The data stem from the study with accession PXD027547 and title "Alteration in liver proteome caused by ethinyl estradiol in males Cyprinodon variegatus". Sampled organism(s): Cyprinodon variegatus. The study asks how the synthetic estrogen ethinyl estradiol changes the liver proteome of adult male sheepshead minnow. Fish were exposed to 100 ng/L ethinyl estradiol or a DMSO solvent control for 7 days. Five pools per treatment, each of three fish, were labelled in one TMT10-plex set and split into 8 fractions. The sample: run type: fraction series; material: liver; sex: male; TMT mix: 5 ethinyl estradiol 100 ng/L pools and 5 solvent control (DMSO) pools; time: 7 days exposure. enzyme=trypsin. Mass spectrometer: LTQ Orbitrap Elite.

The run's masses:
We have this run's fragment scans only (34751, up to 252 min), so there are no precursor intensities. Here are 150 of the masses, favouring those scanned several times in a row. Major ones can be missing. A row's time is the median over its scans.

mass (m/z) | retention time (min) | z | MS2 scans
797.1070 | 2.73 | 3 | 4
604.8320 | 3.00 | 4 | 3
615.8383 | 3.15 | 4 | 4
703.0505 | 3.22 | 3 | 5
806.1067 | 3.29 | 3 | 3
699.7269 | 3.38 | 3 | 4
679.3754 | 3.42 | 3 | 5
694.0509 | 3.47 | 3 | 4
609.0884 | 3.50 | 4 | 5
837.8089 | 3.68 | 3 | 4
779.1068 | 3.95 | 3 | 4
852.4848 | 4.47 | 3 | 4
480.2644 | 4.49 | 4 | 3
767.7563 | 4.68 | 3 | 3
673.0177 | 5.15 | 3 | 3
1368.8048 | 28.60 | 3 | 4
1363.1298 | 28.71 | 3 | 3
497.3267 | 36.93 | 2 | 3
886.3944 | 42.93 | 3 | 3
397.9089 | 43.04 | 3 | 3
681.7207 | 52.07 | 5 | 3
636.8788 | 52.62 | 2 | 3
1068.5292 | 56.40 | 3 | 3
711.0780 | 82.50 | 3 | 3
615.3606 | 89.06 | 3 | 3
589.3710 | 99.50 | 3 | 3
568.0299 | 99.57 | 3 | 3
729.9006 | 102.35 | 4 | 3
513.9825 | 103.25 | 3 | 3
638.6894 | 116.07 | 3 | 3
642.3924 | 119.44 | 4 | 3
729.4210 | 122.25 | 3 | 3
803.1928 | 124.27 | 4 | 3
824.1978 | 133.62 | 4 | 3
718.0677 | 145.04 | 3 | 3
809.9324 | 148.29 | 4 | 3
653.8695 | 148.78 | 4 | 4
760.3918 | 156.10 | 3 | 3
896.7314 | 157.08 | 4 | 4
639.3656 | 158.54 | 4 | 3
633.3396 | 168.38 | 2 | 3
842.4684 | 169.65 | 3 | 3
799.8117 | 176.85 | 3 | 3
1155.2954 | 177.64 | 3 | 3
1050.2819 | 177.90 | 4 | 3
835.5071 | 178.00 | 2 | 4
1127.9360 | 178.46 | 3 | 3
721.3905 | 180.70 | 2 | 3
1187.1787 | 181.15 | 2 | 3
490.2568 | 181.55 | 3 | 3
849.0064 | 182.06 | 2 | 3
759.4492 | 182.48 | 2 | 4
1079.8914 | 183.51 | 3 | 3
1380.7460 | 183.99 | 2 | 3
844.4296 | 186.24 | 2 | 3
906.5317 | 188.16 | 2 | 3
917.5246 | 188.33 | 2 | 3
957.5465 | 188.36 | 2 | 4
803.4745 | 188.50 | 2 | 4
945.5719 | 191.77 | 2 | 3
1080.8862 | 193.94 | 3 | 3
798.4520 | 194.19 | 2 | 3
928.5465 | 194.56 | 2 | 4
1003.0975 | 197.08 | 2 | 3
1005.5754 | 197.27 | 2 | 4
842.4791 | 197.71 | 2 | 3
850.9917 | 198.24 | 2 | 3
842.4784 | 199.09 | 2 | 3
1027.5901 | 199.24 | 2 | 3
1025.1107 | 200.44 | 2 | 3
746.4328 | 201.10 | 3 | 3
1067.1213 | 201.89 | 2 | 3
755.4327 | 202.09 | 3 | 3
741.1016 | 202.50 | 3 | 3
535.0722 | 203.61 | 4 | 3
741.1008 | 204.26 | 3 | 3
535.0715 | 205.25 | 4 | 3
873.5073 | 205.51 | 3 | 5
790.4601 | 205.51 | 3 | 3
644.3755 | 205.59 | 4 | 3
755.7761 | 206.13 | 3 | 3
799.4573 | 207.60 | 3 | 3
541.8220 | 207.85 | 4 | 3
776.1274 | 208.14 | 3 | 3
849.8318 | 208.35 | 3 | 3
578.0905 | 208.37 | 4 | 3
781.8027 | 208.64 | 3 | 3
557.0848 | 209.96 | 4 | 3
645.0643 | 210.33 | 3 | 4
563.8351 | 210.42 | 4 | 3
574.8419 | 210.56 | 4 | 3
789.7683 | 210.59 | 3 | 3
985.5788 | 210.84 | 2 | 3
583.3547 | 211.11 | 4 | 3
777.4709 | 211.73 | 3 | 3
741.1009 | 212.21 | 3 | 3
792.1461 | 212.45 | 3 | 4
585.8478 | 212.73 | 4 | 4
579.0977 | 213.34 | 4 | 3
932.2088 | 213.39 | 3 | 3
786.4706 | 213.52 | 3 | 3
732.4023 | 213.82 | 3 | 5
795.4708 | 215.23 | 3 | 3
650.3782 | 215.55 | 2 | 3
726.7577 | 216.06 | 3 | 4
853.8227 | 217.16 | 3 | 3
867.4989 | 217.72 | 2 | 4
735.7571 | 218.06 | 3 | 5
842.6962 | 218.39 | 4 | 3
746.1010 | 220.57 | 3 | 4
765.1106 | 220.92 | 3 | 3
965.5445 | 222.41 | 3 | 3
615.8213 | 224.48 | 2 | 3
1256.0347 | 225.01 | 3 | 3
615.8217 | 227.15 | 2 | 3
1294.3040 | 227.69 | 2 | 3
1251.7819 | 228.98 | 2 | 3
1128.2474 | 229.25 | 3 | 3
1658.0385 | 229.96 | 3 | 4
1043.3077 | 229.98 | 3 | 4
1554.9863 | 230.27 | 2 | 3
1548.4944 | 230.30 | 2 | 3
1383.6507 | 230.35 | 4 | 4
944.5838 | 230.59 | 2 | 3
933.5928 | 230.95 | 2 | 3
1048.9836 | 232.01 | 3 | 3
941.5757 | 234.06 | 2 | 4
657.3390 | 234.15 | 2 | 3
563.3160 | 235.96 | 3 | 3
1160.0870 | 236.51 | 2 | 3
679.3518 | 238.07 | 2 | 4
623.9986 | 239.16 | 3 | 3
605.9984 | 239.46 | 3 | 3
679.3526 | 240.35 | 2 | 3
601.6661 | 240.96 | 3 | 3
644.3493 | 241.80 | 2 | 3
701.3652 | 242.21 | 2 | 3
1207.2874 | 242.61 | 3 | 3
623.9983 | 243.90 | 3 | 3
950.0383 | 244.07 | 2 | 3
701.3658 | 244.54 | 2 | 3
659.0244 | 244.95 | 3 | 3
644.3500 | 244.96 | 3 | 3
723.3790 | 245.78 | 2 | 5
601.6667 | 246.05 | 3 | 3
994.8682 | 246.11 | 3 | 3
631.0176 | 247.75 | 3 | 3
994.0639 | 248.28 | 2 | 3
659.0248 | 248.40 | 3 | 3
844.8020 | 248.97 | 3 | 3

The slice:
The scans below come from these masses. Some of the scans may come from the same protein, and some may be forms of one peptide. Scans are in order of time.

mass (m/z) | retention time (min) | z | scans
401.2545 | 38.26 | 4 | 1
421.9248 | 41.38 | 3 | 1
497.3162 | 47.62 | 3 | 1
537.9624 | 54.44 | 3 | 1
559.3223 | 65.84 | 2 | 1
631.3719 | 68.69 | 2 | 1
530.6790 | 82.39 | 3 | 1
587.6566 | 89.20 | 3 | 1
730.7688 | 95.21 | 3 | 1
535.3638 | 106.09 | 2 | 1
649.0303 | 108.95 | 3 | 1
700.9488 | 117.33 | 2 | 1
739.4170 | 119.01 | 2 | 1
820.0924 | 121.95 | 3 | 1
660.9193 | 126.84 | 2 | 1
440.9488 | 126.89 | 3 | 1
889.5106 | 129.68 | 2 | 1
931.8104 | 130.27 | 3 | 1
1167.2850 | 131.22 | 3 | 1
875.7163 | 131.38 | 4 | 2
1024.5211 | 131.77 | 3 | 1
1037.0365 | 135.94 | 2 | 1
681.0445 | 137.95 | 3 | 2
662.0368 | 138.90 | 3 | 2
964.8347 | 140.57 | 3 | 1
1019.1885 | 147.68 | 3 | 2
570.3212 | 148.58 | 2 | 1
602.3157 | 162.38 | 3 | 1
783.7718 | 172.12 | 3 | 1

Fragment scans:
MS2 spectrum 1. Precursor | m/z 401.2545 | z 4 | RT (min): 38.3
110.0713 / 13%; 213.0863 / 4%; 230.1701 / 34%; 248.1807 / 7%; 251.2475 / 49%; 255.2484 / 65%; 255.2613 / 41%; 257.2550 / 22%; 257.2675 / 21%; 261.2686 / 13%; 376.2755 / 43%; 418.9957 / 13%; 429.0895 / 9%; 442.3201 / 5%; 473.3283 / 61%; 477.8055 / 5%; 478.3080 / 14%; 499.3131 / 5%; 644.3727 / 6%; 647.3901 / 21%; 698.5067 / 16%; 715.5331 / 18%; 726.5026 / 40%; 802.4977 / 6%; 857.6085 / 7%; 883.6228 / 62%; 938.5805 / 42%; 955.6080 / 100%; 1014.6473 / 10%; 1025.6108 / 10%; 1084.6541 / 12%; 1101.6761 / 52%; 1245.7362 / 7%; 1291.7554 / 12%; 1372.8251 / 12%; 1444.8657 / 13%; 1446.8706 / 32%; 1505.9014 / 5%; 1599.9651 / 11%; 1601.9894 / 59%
First choice: (+229.16)-RK(+229.16)PDSSPK(+229.16) [90%]
Ion assignments: 230.17 -> cleaved tag; 376.28 -> y1; 473.33 -> y2; 478.31 -> b4^2; 647.39 -> y4; 715.53 -> a2; 726.50 -> b2-NH3; 938.58 -> b4-NH3; 955.61 -> b4; 1025.61 -> b5-NH3; 1601.99 -> p

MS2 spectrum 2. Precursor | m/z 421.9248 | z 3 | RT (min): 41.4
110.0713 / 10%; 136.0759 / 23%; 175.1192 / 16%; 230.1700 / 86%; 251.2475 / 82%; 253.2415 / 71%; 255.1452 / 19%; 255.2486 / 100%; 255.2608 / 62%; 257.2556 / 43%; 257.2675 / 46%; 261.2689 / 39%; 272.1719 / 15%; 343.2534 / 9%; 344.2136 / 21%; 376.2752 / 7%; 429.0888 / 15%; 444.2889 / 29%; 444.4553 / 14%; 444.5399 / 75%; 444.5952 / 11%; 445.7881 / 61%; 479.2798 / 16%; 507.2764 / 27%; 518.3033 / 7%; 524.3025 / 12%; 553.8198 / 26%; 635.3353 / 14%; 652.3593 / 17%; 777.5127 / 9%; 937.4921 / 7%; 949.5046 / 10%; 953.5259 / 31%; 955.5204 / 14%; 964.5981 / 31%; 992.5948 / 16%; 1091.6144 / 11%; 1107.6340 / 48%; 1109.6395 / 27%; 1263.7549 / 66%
First choice: (+229.16)-GGYQK(+229.16)PR [85%]
Ion assignments: 136.08 -> imm. Y; 175.12 -> y1; 230.17 -> cleaved tag; 255.15 -> y2-NH3; 272.17 -> y2; 344.21 -> b2; 479.28 -> a3; 507.28 -> b3; 635.34 -> b4; 964.60 -> a5; 992.59 -> b5; 1263.75 -> p

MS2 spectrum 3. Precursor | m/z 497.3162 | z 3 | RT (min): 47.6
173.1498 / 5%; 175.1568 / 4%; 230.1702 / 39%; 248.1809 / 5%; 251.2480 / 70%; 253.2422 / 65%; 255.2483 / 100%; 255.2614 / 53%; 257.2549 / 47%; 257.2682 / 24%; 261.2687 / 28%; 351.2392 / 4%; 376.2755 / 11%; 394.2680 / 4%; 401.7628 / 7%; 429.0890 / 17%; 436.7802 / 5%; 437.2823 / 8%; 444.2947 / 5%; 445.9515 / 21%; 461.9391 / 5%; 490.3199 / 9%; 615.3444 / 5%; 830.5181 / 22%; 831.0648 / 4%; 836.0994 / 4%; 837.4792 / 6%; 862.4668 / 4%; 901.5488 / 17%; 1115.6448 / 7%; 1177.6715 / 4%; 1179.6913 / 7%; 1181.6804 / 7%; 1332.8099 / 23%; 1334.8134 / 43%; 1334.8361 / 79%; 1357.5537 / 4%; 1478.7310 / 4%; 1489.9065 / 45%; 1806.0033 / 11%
First choice: (+229.16)-K(+229.16)GGEAVNK(+229.16) [80%]
Ion assignments: 230.17 -> cleaved tag; 351.24 -> b3^2; 376.28 -> y1; 490.32 -> y2; 830.52 -> b4; 901.55 -> b5

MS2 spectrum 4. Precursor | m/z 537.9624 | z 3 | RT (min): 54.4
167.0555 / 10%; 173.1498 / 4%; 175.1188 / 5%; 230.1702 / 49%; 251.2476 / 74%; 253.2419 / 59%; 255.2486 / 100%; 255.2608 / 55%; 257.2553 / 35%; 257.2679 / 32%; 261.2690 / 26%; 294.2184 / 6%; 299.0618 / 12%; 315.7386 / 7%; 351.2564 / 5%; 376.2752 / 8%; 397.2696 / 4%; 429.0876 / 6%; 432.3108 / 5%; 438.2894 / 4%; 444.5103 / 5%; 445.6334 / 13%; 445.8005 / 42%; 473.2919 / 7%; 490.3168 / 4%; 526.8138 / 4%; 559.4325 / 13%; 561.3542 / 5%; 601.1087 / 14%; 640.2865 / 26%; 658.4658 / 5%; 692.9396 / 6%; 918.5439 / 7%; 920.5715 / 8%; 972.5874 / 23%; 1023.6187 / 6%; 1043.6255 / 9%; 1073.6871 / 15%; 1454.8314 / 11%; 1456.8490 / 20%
First choice: (+229.16)-K(+229.16)AAQDAFC(+57.02)SR [90%]
Ion assignments: 175.12 -> y1; 230.17 -> cleaved tag; 294.22 -> b1^2; 559.43 -> a1; 640.29 -> y5; 658.47 -> b2; 972.59 -> b5; 1043.63 -> b6

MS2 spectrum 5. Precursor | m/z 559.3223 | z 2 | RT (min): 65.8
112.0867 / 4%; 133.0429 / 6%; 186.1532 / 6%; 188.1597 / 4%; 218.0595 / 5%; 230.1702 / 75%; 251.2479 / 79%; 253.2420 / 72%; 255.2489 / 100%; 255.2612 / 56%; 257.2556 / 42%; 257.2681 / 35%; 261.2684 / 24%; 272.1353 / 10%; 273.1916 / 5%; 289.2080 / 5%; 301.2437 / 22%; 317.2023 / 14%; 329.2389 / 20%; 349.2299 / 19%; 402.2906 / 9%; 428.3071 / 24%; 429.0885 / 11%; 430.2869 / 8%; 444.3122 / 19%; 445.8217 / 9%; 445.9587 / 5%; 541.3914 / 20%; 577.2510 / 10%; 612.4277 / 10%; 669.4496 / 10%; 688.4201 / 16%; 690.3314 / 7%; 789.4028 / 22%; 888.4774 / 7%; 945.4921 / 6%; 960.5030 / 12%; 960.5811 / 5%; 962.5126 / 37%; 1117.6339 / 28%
First choice: (+229.16)-VVIAGC(+57.02)NR [99%]
Ion assignments: 112.09 -> imm. R-NH3; 133.04 -> imm. C(cam); 230.17 -> cleaved tag; 272.14 -> y2-NH3; 301.24 -> a1; 329.24 -> b1; 428.31 -> b2; 541.39 -> b3; 577.25 -> y5; 612.43 -> b4; 669.45 -> b5; 690.33 -> y6; 789.40 -> y7; 1117.63 -> p

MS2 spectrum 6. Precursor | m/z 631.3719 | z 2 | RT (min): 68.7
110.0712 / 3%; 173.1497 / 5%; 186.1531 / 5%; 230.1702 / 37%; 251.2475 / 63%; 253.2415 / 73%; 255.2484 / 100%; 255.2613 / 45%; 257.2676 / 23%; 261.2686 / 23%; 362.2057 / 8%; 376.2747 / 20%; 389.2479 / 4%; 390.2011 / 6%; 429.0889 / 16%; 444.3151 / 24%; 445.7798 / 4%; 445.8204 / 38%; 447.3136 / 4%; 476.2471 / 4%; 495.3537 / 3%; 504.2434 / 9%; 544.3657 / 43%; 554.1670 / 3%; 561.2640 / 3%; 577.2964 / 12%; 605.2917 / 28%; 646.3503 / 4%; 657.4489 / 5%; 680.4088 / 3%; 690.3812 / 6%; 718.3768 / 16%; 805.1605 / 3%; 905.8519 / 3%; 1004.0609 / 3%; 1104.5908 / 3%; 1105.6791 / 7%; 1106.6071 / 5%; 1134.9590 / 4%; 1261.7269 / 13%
First choice: (+229.16)-C(+57.02)NTLPAK(+229.16) [99%]
Ion assignments: 230.17 -> cleaved tag; 362.21 -> a1; 376.27 -> y1; 390.20 -> b1; 447.31 -> y2; 476.25 -> a2; 504.24 -> b2; 544.37 -> y3; 577.30 -> a3; 605.29 -> b3; 657.45 -> y4; 690.38 -> a4; 718.38 -> b4; 1261.73 -> p

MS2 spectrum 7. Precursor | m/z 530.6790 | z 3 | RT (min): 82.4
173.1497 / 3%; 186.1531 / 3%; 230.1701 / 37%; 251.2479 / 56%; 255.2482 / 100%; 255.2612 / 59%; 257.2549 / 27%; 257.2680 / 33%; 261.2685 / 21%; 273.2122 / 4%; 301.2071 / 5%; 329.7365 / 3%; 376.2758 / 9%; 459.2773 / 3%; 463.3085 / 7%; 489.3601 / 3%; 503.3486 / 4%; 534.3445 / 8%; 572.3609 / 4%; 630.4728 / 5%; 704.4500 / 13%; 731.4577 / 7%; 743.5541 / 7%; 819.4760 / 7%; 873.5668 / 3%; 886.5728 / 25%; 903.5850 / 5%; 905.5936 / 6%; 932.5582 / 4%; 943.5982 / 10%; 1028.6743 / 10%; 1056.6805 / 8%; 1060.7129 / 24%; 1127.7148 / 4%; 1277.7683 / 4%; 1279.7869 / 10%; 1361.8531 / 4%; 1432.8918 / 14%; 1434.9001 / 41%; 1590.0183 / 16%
First choice: (+229.16)-AK(+229.16)IN(+0.98)GLASK(+229.16) [99%]
Ion assignments: 230.17 -> cleaved tag; 273.21 -> a1; 301.21 -> b1; 329.74 -> b2^2; 376.28 -> y1; 463.31 -> y2; 534.34 -> y3; 630.47 -> a2; 704.45 -> y5; 743.55 -> a3; 819.48 -> y6; 886.57 -> b4; 932.56 -> y7; 943.60 -> b5; 1056.68 -> b6; 1127.71 -> b7; 1590.02 -> p

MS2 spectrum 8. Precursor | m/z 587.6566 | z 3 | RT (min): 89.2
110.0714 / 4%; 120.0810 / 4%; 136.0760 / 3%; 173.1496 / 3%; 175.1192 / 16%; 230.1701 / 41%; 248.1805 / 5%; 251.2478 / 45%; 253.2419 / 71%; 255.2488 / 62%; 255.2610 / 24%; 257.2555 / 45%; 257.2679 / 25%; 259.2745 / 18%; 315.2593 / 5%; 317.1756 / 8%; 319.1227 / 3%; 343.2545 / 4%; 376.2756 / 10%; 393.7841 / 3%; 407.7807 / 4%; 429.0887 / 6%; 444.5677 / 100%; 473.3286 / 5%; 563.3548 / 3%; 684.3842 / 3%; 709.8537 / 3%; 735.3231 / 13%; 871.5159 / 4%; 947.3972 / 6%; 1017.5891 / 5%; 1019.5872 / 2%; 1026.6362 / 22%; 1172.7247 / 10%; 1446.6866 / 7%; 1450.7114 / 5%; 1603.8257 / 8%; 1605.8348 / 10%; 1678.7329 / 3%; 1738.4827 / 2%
First choice: (+229.16)-IK(+229.16)NPDVC(+57.02)WDR [75%]
Ion assignments: 175.12 -> y1; 230.17 -> cleaved tag; 315.26 -> a1; 343.25 -> b1; 407.78 -> b3^2; 563.35 -> b6^2; 709.85 -> y9^2; 735.32 -> y5; 947.40 -> y7; 1026.64 -> b5

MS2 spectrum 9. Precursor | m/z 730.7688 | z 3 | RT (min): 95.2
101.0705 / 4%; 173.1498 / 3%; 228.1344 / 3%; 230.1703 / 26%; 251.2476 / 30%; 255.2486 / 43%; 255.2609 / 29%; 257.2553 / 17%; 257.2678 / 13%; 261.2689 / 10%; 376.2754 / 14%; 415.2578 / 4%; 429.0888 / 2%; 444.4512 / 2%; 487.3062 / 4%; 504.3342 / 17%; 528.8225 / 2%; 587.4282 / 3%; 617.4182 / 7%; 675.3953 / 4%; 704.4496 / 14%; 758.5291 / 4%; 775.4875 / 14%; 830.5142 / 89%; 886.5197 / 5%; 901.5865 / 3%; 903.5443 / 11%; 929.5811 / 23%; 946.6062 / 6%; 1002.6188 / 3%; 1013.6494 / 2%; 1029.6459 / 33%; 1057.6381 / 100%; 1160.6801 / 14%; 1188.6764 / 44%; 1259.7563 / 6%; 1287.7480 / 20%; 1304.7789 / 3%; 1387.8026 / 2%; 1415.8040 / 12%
First choice: (+229.16)-K(+229.16)QDVQMVQASIQK(+229.16) [99%]
Ion assignments: 101.07 -> imm. Q; 228.13 -> int VQ; 230.17 -> cleaved tag; 376.28 -> y1; 487.31 -> y2-NH3; 504.33 -> y2; 587.43 -> b1; 617.42 -> y3; 704.45 -> y4; 775.49 -> y5; 830.51 -> b3; 886.52 -> y6-NH3; 901.59 -> a4; 903.54 -> y6; 929.58 -> b4; 1002.62 -> y7; 1029.65 -> a5; 1057.64 -> b5; 1160.68 -> a6; 1188.68 -> b6; 1259.76 -> a7; 1287.75 -> b7; 1387.80 -> a8; 1415.80 -> b8

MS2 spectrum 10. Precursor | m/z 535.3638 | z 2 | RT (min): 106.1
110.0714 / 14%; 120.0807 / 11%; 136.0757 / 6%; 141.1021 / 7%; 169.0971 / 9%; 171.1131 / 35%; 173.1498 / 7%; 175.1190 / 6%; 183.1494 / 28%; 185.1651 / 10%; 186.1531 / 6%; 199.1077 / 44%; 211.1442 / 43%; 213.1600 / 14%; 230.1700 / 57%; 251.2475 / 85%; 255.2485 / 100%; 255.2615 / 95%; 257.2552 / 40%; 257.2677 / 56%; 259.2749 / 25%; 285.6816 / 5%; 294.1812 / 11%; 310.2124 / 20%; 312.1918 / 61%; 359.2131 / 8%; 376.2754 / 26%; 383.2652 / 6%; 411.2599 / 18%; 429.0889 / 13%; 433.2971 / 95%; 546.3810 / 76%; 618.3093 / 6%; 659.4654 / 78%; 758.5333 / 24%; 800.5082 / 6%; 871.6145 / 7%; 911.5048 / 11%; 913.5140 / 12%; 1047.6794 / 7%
First choice: TPLVIIGK(+229.16) [99%]
Ion assignments: 171.11 -> a2; 183.15 -> int PL-CO; 185.17 -> int LV-CO; 199.11 -> b2; 211.14 -> int PL; 213.16 -> int LV; 230.17 -> cleaved tag; 294.18 -> b3-H2O; 310.21 -> int PLV; 312.19 -> b3; 376.28 -> y1; 383.27 -> a4; 411.26 -> b4; 433.30 -> y2; 546.38 -> y3; 659.47 -> y4; 758.53 -> y5; 871.61 -> y6

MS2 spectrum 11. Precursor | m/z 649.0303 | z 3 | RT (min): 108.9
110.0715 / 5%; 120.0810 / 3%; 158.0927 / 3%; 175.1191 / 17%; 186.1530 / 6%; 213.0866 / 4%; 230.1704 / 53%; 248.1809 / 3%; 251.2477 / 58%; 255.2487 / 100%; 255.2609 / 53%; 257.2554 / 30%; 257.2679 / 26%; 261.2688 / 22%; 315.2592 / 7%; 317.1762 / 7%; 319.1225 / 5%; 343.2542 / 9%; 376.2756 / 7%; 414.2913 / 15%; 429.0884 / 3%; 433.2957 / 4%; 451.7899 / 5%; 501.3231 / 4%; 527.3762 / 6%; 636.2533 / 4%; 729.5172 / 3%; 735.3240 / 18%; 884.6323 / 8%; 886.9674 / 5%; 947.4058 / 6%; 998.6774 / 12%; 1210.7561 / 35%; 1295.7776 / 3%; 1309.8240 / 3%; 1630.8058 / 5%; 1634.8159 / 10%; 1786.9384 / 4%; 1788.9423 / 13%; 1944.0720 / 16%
First choice: (+229.16)-LAIK(+229.16)NPDVC(+57.02)WDR [99%]
Ion assignments: 158.09 -> y1-NH3; 175.12 -> y1; 230.17 -> cleaved tag; 315.26 -> a1; 343.25 -> b1; 414.29 -> b2; 527.38 -> b3; 636.25 -> y4; 735.32 -> y5; 884.63 -> b4; 947.41 -> y7; 998.68 -> b5; 1210.76 -> b7; 1309.82 -> b8

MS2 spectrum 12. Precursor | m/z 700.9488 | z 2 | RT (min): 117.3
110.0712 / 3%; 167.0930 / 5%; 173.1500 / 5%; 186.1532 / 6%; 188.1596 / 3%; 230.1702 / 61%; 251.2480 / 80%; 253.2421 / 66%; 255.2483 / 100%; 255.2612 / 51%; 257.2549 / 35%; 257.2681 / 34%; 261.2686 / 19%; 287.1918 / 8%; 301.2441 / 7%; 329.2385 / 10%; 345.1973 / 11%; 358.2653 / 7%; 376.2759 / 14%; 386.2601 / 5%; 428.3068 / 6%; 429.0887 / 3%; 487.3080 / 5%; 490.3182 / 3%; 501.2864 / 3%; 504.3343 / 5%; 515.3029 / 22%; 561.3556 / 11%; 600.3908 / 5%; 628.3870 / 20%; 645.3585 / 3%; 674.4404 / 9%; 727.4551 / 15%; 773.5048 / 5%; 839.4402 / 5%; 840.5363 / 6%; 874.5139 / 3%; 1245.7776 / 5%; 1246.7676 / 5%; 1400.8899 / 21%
First choice: (+229.16)-GVELVLGQK(+229.16) [99%]
Ion assignments: 230.17 -> cleaved tag; 287.19 -> b1; 358.27 -> a2; 376.28 -> y1; 386.26 -> b2; 487.31 -> a3; 504.33 -> y2; 515.30 -> b3; 561.36 -> y3; 600.39 -> a4; 628.39 -> b4; 674.44 -> y4; 727.46 -> b5; 773.50 -> y5; 840.54 -> b6; 1400.89 -> p

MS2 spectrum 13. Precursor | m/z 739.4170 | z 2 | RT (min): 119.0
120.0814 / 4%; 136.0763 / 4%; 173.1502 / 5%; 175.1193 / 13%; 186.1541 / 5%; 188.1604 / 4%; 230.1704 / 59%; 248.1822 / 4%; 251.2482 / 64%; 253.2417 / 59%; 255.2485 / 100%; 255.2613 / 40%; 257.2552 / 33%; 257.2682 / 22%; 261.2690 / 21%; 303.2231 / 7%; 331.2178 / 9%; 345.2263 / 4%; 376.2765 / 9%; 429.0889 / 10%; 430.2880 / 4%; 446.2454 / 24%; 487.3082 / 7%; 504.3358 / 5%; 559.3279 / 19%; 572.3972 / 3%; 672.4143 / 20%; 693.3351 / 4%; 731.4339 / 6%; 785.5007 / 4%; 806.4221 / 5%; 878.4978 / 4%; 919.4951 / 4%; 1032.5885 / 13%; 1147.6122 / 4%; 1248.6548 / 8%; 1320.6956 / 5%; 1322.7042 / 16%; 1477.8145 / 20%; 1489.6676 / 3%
First choice: (+229.16)-TDLIISC(+57.02)TGIR [99%]
Ion assignments: 175.12 -> y1; 230.17 -> cleaved tag; 303.22 -> a1; 331.22 -> b1; 345.23 -> y3; 446.25 -> b2; 559.33 -> b3; 672.41 -> b4; 693.34 -> y6; 785.50 -> b5; 806.42 -> y7; 919.50 -> y8; 1032.59 -> y9; 1147.61 -> y10

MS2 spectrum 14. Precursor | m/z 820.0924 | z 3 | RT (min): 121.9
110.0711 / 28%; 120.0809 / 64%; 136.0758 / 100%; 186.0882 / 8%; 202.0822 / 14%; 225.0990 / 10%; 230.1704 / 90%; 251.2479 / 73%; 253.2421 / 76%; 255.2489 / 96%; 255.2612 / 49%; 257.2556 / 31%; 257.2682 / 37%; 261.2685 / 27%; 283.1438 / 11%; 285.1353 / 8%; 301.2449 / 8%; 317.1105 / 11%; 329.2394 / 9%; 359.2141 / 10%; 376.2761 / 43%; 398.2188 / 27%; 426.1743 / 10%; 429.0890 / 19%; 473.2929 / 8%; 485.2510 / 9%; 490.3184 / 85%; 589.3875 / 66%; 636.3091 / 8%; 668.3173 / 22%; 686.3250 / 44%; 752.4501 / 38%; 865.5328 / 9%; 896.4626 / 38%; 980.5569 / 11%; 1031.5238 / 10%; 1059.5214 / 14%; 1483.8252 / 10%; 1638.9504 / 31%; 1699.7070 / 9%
First choice: IFHSNSPIYFANSDLYVNK(+229.16) [99%]
Ion assignments: 110.07 -> imm. H; 120.08 -> imm. F; 136.08 -> imm. Y; 186.09 -> int AN; 202.08 -> int SN; 225.10 -> int HS; 230.17 -> cleaved tag; 285.14 -> int FH; 317.11 -> int NSD; 376.28 -> y1; 398.22 -> b3; 426.17 -> int HSNS; 473.29 -> y2-NH3; 485.25 -> b4; 490.32 -> y2; 589.39 -> y3; 668.32 -> b6-H2O; 686.33 -> b6; 752.45 -> y4; 865.53 -> y5; 896.46 -> b8; 980.56 -> y6; 1031.52 -> a9; 1059.52 -> b9

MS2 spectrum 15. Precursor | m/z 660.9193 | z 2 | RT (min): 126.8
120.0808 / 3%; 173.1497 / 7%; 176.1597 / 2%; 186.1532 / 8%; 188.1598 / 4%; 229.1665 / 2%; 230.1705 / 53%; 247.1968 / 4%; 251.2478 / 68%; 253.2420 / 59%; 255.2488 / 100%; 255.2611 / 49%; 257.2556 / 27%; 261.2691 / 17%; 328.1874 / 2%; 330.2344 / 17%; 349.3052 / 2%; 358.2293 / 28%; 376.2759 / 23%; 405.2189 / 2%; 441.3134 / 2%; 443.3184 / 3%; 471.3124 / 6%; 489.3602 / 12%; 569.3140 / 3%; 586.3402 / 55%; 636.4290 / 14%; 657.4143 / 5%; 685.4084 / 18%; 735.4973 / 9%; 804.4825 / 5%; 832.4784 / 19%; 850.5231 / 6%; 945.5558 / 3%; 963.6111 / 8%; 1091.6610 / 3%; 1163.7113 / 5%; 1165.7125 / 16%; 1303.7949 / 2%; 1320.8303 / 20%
First choice: (+229.16)-QIDVFLK(+229.16) [55%]; or (+229.16)-QIDFVLK(+229.16) [20%]
Ion assignments for the first candidate: 120.08 -> imm. F; 230.17 -> cleaved tag; 328.19 -> int IDV; 330.23 -> a1; 358.23 -> b1; 376.28 -> y1; 443.32 -> a2; 471.31 -> b2; 489.36 -> y2; 569.31 -> b3-NH3; 586.34 -> b3; 636.43 -> y3; 657.41 -> a4; 685.41 -> b4; 735.50 -> y4; 804.48 -> a5; 832.48 -> b5; 850.52 -> y5; 945.56 -> b6; 963.61 -> y6; 1320.83 -> p

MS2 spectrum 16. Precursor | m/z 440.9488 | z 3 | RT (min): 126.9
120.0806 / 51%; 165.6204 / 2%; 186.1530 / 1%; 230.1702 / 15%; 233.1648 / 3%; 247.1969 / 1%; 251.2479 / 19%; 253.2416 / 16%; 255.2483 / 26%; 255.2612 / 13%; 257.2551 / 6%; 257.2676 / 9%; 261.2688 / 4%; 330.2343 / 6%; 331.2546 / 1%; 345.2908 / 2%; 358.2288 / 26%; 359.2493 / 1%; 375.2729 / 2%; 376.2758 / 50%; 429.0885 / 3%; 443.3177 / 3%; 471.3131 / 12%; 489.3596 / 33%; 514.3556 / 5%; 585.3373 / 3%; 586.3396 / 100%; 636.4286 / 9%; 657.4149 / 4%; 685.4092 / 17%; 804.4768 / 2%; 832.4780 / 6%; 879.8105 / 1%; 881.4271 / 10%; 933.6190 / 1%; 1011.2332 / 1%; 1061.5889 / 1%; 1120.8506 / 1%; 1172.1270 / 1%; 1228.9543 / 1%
First choice: (+229.16)-QIDVFLK(+229.16) [40%]; or (+229.16)-QIDFVLK(+229.16) [35%]
Ion assignments for the first candidate: 120.08 -> imm. F; 230.17 -> cleaved tag; 330.23 -> a1; 358.23 -> b1; 359.25 -> y1-NH3; 376.28 -> y1; 443.32 -> a2; 471.31 -> b2; 489.36 -> y2; 586.34 -> b3; 636.43 -> y3; 657.41 -> a4; 685.41 -> b4; 804.48 -> a5; 832.48 -> b5

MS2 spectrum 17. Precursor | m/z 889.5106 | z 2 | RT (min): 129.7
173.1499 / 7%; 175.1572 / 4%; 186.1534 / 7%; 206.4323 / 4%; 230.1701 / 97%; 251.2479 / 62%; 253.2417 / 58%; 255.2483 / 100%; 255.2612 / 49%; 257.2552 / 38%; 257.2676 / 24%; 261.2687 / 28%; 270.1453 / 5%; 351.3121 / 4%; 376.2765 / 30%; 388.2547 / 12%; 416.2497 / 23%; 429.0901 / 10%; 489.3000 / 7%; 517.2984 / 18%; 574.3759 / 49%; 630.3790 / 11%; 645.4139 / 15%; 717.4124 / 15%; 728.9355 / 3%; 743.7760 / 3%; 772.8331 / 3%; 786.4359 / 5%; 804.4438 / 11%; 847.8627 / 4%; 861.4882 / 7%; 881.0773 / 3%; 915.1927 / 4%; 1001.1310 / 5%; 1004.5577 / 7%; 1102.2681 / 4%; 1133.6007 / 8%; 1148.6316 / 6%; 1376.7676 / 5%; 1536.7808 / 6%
First choice: (+229.16)-WTISSLSEAPTK(+229.16) [99%]
Ion assignments: 230.17 -> cleaved tag; 270.15 -> int APT; 376.28 -> y1; 388.25 -> a1; 416.25 -> b1; 489.30 -> a2; 517.30 -> b2; 574.38 -> y3; 630.38 -> b3; 645.41 -> y4; 717.41 -> b4; 786.44 -> b5-H2O; 804.44 -> b5; 861.49 -> y6; 1004.56 -> b7; 1133.60 -> b8; 1148.63 -> y9

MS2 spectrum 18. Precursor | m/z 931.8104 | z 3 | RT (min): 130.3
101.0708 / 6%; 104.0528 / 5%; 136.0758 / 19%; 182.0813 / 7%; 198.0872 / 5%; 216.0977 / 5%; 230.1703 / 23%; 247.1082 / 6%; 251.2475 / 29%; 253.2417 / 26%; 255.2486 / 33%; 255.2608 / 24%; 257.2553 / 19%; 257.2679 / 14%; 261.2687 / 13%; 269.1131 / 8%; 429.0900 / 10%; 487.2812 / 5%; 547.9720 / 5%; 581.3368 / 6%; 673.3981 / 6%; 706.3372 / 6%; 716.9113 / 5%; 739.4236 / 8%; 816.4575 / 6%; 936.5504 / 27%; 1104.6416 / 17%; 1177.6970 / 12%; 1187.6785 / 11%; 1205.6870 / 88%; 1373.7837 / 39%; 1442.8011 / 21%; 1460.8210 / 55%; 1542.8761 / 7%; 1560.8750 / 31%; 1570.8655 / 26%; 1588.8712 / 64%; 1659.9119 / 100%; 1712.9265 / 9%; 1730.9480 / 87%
First choice: (+229.16)-GEYK(+229.16)PATPASQAAMQSLYTASY [90%]
Ion assignments: 101.07 -> imm. Q; 104.05 -> imm. M; 136.08 -> imm. Y; 182.08 -> y1; 198.09 -> int SQ-H2O; 216.10 -> int SQ; 230.17 -> cleaved tag; 269.11 -> y2; 936.55 -> b4; 1104.64 -> b6; 1177.70 -> a7; 1187.68 -> b7-H2O; 1205.69 -> b7; 1373.78 -> b9; 1442.80 -> b10-H2O; 1460.82 -> b10; 1560.88 -> a11; 1570.87 -> b11-H2O; 1588.87 -> b11; 1659.91 -> b12; 1712.93 -> b13-H2O; 1730.95 -> b13

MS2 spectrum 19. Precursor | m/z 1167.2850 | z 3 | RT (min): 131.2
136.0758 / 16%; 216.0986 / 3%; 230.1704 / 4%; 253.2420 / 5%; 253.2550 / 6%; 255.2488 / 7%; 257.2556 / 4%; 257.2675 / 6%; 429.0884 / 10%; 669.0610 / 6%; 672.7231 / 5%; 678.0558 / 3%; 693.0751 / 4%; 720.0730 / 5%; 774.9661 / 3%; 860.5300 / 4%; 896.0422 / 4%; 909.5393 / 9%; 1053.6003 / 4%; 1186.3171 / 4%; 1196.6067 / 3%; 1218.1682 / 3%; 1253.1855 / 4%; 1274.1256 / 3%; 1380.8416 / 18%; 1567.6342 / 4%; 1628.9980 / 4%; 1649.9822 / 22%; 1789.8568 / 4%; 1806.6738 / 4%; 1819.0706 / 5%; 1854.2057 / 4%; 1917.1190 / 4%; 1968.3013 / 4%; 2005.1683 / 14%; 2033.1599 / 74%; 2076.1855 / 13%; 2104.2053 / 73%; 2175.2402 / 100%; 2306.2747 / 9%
First choice: (+229.16)-SK(+229.16)GEYK(+229.16)PATPASQAAMQSLYTASYVY [90%]
Ion assignments: 136.08 -> imm. Y; 216.10 -> int SQ; 230.17 -> cleaved tag; 774.97 -> b8^2; 860.53 -> b4; 909.54 -> b11^2; 1380.84 -> b6; 1649.98 -> b9; 2005.17 -> a13; 2033.16 -> b13; 2104.21 -> b14; 2175.24 -> b15; 2306.27 -> b16

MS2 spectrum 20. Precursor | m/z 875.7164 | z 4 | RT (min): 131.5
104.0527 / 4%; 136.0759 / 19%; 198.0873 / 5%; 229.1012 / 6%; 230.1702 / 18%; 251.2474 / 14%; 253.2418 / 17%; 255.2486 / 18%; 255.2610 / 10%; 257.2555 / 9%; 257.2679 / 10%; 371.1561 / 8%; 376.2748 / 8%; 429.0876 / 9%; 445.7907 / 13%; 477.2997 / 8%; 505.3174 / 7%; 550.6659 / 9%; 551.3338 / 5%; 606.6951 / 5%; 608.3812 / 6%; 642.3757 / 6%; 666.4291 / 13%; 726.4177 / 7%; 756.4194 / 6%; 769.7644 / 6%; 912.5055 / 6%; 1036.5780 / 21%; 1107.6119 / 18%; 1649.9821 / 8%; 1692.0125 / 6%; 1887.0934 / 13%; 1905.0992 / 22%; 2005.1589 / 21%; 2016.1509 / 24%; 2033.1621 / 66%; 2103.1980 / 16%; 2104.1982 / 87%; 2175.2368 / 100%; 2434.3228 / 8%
The same neutral mass and time as scan 19, whose b9, b13, b14 and b15 are here too. So this is probably the same peptide, although on its own this scan gives no match.
First choice: no confident match

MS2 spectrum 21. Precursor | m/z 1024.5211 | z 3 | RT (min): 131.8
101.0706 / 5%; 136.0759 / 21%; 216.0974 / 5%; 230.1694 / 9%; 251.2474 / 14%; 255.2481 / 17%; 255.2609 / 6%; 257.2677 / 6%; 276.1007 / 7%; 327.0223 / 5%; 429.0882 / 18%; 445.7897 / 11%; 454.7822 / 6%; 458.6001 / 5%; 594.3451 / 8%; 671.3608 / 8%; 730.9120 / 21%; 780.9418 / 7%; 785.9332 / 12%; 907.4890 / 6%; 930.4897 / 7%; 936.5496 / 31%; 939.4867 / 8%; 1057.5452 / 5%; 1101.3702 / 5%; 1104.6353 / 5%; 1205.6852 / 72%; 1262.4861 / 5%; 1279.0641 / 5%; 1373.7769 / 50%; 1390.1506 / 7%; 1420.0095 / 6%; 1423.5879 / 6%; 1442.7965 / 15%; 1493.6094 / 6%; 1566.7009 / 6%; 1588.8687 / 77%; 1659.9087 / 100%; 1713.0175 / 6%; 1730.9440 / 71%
Compared with scan 18, this peptide measures about 278.13 Da heavier. The peaks in common include scan 18's b4, b6, b7, b9, b11, b12 and b13.
First choice: (+229.16)-GEYK(+229.16)PATPASQAAM(+15.99)QSLYTASYVY [90%]
Ion assignments: 101.07 -> imm. Q; 136.08 -> imm. Y; 216.10 -> int SQ; 230.17 -> cleaved tag; 276.10 -> int M(+15.99)Q; 594.35 -> b7-H2O^2; 730.91 -> b10^2; 785.93 -> b11-H2O^2; 930.49 -> b14-H2O^2; 936.55 -> b4; 939.49 -> b14^2; 1104.64 -> b6; 1205.69 -> b7; 1373.78 -> b9; 1442.80 -> b10-H2O; 1588.87 -> b11; 1659.91 -> b12; 1730.94 -> b13

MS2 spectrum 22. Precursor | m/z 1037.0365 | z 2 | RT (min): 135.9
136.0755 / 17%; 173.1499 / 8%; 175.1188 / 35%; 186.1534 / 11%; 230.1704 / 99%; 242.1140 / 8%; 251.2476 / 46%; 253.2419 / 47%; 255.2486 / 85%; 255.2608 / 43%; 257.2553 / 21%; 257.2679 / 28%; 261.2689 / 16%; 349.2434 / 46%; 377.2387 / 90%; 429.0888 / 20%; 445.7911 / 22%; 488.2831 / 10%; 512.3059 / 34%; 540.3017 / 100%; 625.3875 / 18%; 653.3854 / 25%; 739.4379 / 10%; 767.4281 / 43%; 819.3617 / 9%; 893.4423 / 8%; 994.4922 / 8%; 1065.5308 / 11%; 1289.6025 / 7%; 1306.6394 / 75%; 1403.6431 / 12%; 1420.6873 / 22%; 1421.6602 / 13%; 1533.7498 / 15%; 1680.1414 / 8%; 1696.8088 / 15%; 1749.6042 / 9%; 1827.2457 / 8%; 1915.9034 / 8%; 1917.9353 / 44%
First choice: (+229.16)-FYINPGSATGAYNALER [99%]
Ion assignments: 136.08 -> imm. Y; 175.12 -> y1; 230.17 -> cleaved tag; 242.11 -> int PGS; 349.24 -> a1; 377.24 -> b1; 488.28 -> y4; 512.31 -> a2; 540.30 -> b2; 625.39 -> a3; 653.39 -> b3; 739.44 -> a4; 767.43 -> b4; 893.44 -> y8; 994.49 -> y9; 1065.53 -> y10; 1289.60 -> y13-NH3; 1306.64 -> y13; 1403.64 -> y14-NH3; 1420.69 -> y14; 1533.75 -> y15

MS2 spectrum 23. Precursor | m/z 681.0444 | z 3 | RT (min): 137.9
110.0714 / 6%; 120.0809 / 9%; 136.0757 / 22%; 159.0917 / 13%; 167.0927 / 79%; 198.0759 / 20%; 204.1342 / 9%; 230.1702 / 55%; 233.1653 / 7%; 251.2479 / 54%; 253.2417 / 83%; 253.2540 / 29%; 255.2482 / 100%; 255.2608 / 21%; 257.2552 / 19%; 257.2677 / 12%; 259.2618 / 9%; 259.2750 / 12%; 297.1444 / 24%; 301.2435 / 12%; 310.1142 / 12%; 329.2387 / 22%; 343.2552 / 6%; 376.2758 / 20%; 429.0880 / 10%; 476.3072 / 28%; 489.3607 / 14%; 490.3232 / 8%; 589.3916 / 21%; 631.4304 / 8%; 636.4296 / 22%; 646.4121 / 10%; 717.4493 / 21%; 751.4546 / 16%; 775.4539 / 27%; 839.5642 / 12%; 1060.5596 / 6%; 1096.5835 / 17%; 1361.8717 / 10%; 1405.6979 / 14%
First choice: (+229.16)-VFLAGYTDH(+57.02)DFLK(+229.16) [75%]
Ion assignments: 110.07 -> imm. H; 120.08 -> imm. F; 136.08 -> imm. Y; 230.17 -> cleaved tag; 301.24 -> a1; 329.24 -> b1; 376.28 -> y1; 476.31 -> b2; 489.36 -> y2; 589.39 -> b3; 636.43 -> y3; 717.45 -> b5; 751.45 -> y4; 1060.56 -> y6; 1096.58 -> b8; 1405.70 -> b10

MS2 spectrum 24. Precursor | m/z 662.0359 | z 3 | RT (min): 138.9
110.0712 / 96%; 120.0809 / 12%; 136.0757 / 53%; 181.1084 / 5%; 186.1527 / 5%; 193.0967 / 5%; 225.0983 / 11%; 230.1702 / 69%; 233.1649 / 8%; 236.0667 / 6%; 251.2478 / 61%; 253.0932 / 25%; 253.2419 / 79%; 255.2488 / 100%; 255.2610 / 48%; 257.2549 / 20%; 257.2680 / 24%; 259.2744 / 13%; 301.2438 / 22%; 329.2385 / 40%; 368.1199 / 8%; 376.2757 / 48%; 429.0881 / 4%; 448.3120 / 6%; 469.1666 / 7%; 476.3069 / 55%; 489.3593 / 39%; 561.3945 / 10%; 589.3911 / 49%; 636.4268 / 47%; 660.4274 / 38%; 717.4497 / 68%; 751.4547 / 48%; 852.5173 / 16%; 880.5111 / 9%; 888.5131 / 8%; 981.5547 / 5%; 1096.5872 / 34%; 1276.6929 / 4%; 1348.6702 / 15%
First choice: (+229.16)-VFLAGYTDHDFLK(+229.16) [99%]
Ion assignments: 110.07 -> imm. H; 120.08 -> imm. F; 136.08 -> imm. Y; 225.10 -> int DH-CO; 230.17 -> cleaved tag; 253.09 -> int DH; 301.24 -> a1; 329.24 -> b1; 368.12 -> int DHD; 376.28 -> y1; 448.31 -> a2; 469.17 -> int TDHD; 476.31 -> b2; 489.36 -> y2; 561.39 -> a3; 589.39 -> b3; 636.43 -> y3; 660.43 -> b4; 717.45 -> b5; 751.45 -> y4; 852.52 -> a6; 880.51 -> b6; 888.51 -> y5; 981.55 -> b7; 1096.59 -> b8; 1348.67 -> b10

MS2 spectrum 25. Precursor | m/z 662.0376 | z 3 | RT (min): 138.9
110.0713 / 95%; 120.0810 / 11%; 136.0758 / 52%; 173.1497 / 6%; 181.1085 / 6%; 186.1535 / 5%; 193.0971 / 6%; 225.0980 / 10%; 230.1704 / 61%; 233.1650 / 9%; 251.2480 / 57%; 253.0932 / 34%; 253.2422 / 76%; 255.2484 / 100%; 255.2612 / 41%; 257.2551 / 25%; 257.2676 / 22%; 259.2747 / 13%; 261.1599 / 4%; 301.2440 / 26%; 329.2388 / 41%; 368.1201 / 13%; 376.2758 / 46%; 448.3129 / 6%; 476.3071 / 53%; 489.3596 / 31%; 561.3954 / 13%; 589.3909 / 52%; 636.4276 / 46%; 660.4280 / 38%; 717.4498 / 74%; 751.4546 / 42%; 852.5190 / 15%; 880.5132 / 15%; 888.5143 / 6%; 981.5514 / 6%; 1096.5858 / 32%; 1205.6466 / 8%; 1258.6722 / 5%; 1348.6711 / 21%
The same precursor as scan 24 and at about the same time. Shared peaks include scan 24's b7, b8, b10, y1, y2, y3, y4 and y5.
First choice: (+229.16)-VFLAGYTDHDFLK(+229.16) [99%]
Ion assignments: 110.07 -> imm. H; 120.08 -> imm. F; 136.08 -> imm. Y; 225.10 -> int DH-CO; 230.17 -> cleaved tag; 233.17 -> int FL-CO; 253.09 -> int DH; 261.16 -> int FL; 301.24 -> a1; 329.24 -> b1; 368.12 -> int DHD; 376.28 -> y1; 448.31 -> a2; 476.31 -> b2; 489.36 -> y2; 561.40 -> a3; 589.39 -> b3; 636.43 -> y3; 660.43 -> b4; 717.45 -> b5; 751.45 -> y4; 852.52 -> a6; 880.51 -> b6; 888.51 -> y5; 981.55 -> b7; 1096.59 -> b8; 1348.67 -> b10

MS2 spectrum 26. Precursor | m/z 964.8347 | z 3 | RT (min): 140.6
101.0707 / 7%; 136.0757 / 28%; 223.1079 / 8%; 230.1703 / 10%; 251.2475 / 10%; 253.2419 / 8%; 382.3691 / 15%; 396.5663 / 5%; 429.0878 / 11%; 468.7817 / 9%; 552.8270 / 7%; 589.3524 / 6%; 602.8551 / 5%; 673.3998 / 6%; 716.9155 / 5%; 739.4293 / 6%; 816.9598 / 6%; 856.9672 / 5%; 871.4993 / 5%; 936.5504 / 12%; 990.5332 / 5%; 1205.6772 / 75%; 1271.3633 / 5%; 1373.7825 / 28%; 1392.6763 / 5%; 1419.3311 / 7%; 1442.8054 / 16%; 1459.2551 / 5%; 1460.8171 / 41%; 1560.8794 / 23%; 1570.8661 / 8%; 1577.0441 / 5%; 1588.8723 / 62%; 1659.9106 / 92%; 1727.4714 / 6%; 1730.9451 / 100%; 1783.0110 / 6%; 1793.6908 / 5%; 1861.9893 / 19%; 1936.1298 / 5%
Relative to scan 18, this peptide measures about 99.07 Da heavier. Shared peaks include scan 18's b4, b9, b10, b11, b12 and b13.
First choice: (+229.16)-GEYK(+229.16)PATPASQAAMQSLYTASYV [90%]
Ion assignments: 101.07 -> imm. Q; 136.08 -> imm. Y; 230.17 -> cleaved tag; 468.78 -> b4^2; 552.83 -> b6^2; 856.97 -> b13-H2O^2; 936.55 -> b4; 1373.78 -> b9; 1442.81 -> b10-H2O; 1460.82 -> b10; 1560.88 -> a11; 1570.87 -> b11-H2O; 1588.87 -> b11; 1659.91 -> b12; 1730.95 -> b13; 1861.99 -> b14

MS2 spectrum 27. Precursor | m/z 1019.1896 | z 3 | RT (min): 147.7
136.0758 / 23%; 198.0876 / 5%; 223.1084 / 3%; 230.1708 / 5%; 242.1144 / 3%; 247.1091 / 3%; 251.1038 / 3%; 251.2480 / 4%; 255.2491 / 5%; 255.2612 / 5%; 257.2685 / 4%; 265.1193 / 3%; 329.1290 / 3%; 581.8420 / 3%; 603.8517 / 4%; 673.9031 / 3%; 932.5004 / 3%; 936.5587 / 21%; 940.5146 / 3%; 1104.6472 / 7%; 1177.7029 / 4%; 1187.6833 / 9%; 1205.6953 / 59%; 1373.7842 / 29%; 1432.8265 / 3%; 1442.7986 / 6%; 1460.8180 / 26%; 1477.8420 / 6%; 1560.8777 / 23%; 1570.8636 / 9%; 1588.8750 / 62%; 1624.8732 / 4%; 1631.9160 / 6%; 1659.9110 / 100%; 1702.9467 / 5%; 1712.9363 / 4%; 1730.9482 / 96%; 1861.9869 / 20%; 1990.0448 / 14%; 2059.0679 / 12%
Compared with scan 21, the neutral mass is about 15.99 Da lighter. Recurring here: that scan's b4, b6, b7, b9, b11, b12 and b13.
First choice: (+229.16)-GEYK(+229.16)PATPASQAAMQSLYTASYVY [90%]
Ion assignments: 136.08 -> imm. Y; 223.11 -> int SY-CO; 230.17 -> cleaved tag; 247.11 -> int YT-H2O; 251.10 -> int SY; 265.12 -> int YT; 936.56 -> b4; 1104.65 -> b6; 1177.70 -> a7; 1187.68 -> b7-H2O; 1205.70 -> b7; 1373.78 -> b9; 1432.83 -> a10; 1442.80 -> b10-H2O; 1460.82 -> b10; 1560.88 -> a11; 1570.86 -> b11-H2O; 1588.88 -> b11; 1631.92 -> a12; 1659.91 -> b12; 1702.95 -> a13; 1712.94 -> b13-H2O; 1730.95 -> b13; 1861.99 -> b14; 1990.04 -> b15; 2059.07 -> b16-H2O

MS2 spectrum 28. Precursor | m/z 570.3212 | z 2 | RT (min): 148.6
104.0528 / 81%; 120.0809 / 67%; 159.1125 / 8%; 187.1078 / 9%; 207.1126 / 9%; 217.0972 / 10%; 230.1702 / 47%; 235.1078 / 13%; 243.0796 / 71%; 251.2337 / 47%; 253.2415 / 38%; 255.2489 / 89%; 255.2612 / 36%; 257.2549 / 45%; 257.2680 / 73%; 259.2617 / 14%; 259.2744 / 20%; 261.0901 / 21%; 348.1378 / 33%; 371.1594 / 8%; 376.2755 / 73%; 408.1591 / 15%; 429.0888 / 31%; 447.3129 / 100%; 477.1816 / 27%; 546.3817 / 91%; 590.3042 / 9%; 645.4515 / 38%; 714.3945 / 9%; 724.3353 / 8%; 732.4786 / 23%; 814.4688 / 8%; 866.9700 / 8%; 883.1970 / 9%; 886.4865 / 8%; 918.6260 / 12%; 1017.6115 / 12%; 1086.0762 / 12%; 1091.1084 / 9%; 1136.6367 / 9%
First choice: (+42.01)-SMFSVVAK(+229.16) [99%]
Ion assignments: 104.05 -> imm. M; 120.08 -> imm. F; 159.11 -> int SV-CO; 187.11 -> int SV; 207.11 -> int FS-CO; 217.10 -> int FS-H2O; 230.17 -> cleaved tag; 235.11 -> int FS; 243.08 -> b2-H2O; 261.09 -> b2; 376.28 -> y1; 408.16 -> b3; 447.31 -> y2; 477.18 -> b4-H2O; 546.38 -> y3; 645.45 -> y4; 732.48 -> y5

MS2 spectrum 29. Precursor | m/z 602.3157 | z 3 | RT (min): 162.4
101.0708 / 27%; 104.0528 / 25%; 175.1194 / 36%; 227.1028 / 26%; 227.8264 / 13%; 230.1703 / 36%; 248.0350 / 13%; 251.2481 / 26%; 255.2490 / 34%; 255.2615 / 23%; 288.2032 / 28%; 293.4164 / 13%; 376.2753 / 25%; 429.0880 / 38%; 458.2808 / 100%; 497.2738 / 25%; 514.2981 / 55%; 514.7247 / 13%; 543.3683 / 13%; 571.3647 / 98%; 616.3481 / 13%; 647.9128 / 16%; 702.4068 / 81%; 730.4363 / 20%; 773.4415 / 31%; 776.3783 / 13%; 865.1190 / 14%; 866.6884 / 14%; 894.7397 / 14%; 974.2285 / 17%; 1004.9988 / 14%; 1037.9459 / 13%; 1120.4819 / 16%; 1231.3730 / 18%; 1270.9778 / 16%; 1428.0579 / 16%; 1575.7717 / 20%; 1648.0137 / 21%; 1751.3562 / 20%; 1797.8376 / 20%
First choice: (+229.16)-LDLMAQQMMPEIR [99%]
Ion assignments: 101.07 -> imm. Q; 104.05 -> imm. M; 175.12 -> y1; 227.10 -> int PE; 230.17 -> cleaved tag; 288.20 -> y2; 458.28 -> b2; 497.27 -> y4-NH3; 514.30 -> y4; 543.37 -> a3; 571.36 -> b3; 702.41 -> b4; 773.44 -> b5; 776.38 -> y6

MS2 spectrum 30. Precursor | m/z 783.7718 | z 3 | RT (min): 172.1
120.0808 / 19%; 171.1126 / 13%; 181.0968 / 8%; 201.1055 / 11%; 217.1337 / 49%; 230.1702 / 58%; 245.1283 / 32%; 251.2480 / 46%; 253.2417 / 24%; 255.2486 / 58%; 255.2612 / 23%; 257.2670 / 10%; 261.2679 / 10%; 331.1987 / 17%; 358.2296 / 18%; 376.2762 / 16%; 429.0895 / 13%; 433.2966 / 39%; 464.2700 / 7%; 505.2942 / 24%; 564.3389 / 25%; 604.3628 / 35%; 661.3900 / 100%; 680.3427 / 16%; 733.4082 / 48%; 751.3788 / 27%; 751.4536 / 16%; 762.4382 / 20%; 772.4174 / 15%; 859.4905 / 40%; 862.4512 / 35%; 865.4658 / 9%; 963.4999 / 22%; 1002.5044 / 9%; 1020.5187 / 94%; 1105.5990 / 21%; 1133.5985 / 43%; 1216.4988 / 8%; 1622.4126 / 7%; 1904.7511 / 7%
First choice: (+229.16)-QFVEETGLPFLPTPMGK(+229.16) [99%]
Ion assignments: 120.08 -> imm. F; 171.11 -> int GL; 217.13 -> int PF-CO; 230.17 -> cleaved tag; 245.13 -> int PF; 331.20 -> y4^2; 358.23 -> b1; 376.28 -> y1; 433.30 -> y2; 505.29 -> b2; 564.34 -> y3; 604.36 -> b3; 661.39 -> y4; 733.41 -> b4; 762.44 -> y5; 859.49 -> y6; 862.45 -> b5; 963.50 -> b6; 1002.50 -> b7-H2O; 1020.52 -> b7; 1133.60 -> b8

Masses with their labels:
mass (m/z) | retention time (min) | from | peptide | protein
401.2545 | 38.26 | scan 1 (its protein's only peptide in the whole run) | (+229.16)-RK(+229.16)PDSSPK(+229.16) | ATPase family AAA domain containing 3A (A0A3Q2EJQ0) (rests on one peptide)
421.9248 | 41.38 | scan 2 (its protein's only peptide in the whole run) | (+229.16)-GGYQK(+229.16)PR | DnaJ homolog subfamily C member 25 (A0A3Q2D502) (rests on one peptide)
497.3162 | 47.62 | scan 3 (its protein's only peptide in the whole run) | (+229.16)-K(+229.16)GGEAVNK(+229.16) (uncertain) | Bifunctional coenzyme A synthase (A0A3Q2DHN4), if the peptide is right (rests on one peptide)
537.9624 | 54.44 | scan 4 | (+229.16)-K(+229.16)AAQDAFC(+57.02)SR | Fructose-bisphosphate aldolase (A0A3Q2GRH8)
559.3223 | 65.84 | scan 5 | (+229.16)-VVIAGC(+57.02)NR | Solute carrier family 26 member 5 (A0A3Q2G8W5)
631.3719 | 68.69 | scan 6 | (+229.16)-C(+57.02)NTLPAK(+229.16) | Vacuolar protein sorting-associated protein 29 (A0A3Q2DBW8)
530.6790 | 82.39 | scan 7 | (+229.16)-AK(+229.16)IN(+0.98)GLASK(+229.16) | Fructose-bisphosphate aldolase (A0A3Q2GRH8)
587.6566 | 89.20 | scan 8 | (+229.16)-IK(+229.16)NPDVC(+57.02)WDR (uncertain) | Cytochrome c oxidase subunit NDUFA4 (A0A3Q2CG28), if the peptide is right
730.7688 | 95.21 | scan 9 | (+229.16)-K(+229.16)QDVQMVQASIQK(+229.16) | ATPase H+ transporting V1 subunit E1b (A0A3Q2D2X3)
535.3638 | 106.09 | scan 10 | TPLVIIGK(+229.16) | 2-hydroxyacyl-CoA lyase 1 (A0A3Q2E3F3)
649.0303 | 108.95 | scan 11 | (+229.16)-LAIK(+229.16)NPDVC(+57.02)WDR | Cytochrome c oxidase subunit NDUFA4 (A0A3Q2CG28)
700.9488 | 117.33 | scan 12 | (+229.16)-GVELVLGQK(+229.16) | Ferroptosis suppressor protein 1 (A0A3Q2CDT7)
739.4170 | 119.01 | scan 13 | (+229.16)-TDLIISC(+57.02)TGIR | Ferroptosis suppressor protein 1 (A0A3Q2CDT7)
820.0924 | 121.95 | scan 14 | IFHSNSPIYFANSDLYVNK(+229.16) | Solute carrier family 26 member 5 (A0A3Q2G8W5)
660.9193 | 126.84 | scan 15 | (+229.16)-QIDVFLK(+229.16) (uncertain) | -
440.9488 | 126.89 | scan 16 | (+229.16)-QIDVFLK(+229.16) (only a guess) | -
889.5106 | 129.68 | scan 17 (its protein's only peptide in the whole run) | (+229.16)-WTISSLSEAPTK(+229.16) | MICOS complex subunit MIC13 (A0A3Q2EAH9) (rests on one peptide)
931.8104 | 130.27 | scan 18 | (+229.16)-GEYK(+229.16)PATPASQAAMQSLYTASY | Fructose-bisphosphate aldolase (A0A3Q2GRH8)
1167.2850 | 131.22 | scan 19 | (+229.16)-SK(+229.16)GEYK(+229.16)PATPASQAAMQSLYTASYVY | Fructose-bisphosphate aldolase (A0A3Q2GRH8)
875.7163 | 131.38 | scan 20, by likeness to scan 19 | (+229.16)-SK(+229.16)GEYK(+229.16)PATPASQAAMQSLYTASYVY | Fructose-bisphosphate aldolase (A0A3Q2GRH8)
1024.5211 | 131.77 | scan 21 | (+229.16)-GEYK(+229.16)PATPASQAAM(+15.99)QSLYTASYVY | Fructose-bisphosphate aldolase (A0A3Q2GRH8)
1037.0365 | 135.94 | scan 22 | (+229.16)-FYINPGSATGAYNALER | Vacuolar protein sorting-associated protein 29 (A0A3Q2DBW8)
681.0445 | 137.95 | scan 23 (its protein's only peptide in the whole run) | (+229.16)-VFLAGYTDH(+57.02)DFLK(+229.16) (uncertain) | Uncharacterized protein (A0A3Q2EGL0), if the peptide is right (rests on one peptide)
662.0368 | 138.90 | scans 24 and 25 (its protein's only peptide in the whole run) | (+229.16)-VFLAGYTDHDFLK(+229.16) | Uncharacterized protein (A0A3Q2EGL0) (rests on one peptide)
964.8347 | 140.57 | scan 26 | (+229.16)-GEYK(+229.16)PATPASQAAMQSLYTASYV | Fructose-bisphosphate aldolase (A0A3Q2GRH8)
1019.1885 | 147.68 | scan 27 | (+229.16)-GEYK(+229.16)PATPASQAAMQSLYTASYVY | Fructose-bisphosphate aldolase (A0A3Q2GRH8)
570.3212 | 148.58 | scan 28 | (+42.01)-SMFSVVAK(+229.16) | Cytochrome c oxidase subunit NDUFA4 (A0A3Q2CG28)
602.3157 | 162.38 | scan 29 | (+229.16)-LDLMAQQMMPEIR | ATPase H+ transporting V1 subunit E1b (A0A3Q2D2X3)
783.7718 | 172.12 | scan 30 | (+229.16)-QFVEETGLPFLPTPMGK(+229.16) | 2-hydroxyacyl-CoA lyase 1 (A0A3Q2E3F3)

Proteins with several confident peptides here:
- Scans 4, 7, 18, 19, 21, 26 and 27: 6 peptides of Fructose-bisphosphate aldolase (A0A3Q2GRH8). These scans cover residues 322-364 of its 364 residues.
- Scans 5 and 14: 2 peptides of Solute carrier family 26 member 5 (A0A3Q2G8W5). These scans cover residues 547-565 and 687-694 of its 740 residues.
- Scans 6 and 22: 2 peptides of Vacuolar protein sorting-associated protein 29 (A0A3Q2DBW8). These scans cover residues 55-61 and 168-184 of its 222 residues.
- Scans 9 and 29: 2 peptides of ATPase H+ transporting V1 subunit E1b (A0A3Q2D2X3). These scans cover residues 138-150 and 200-212 of its 226 residues.
- Scans 10 and 30: 2 peptides of 2-hydroxyacyl-CoA lyase 1 (A0A3Q2E3F3). These scans cover residues 218-225 and 238-254 of its 581 residues.
- Scans 11 and 28: 2 peptides of Cytochrome c oxidase subunit NDUFA4 (A0A3Q2CG28). These scans cover residues 2-9 and 38-49 of its 84 residues. Scan 8 may belong here too.
- Scans 12 and 13: 2 peptides of Ferroptosis suppressor protein 1 (A0A3Q2CDT7). These scans cover residues 199-207 and 235-245 of its 372 residues.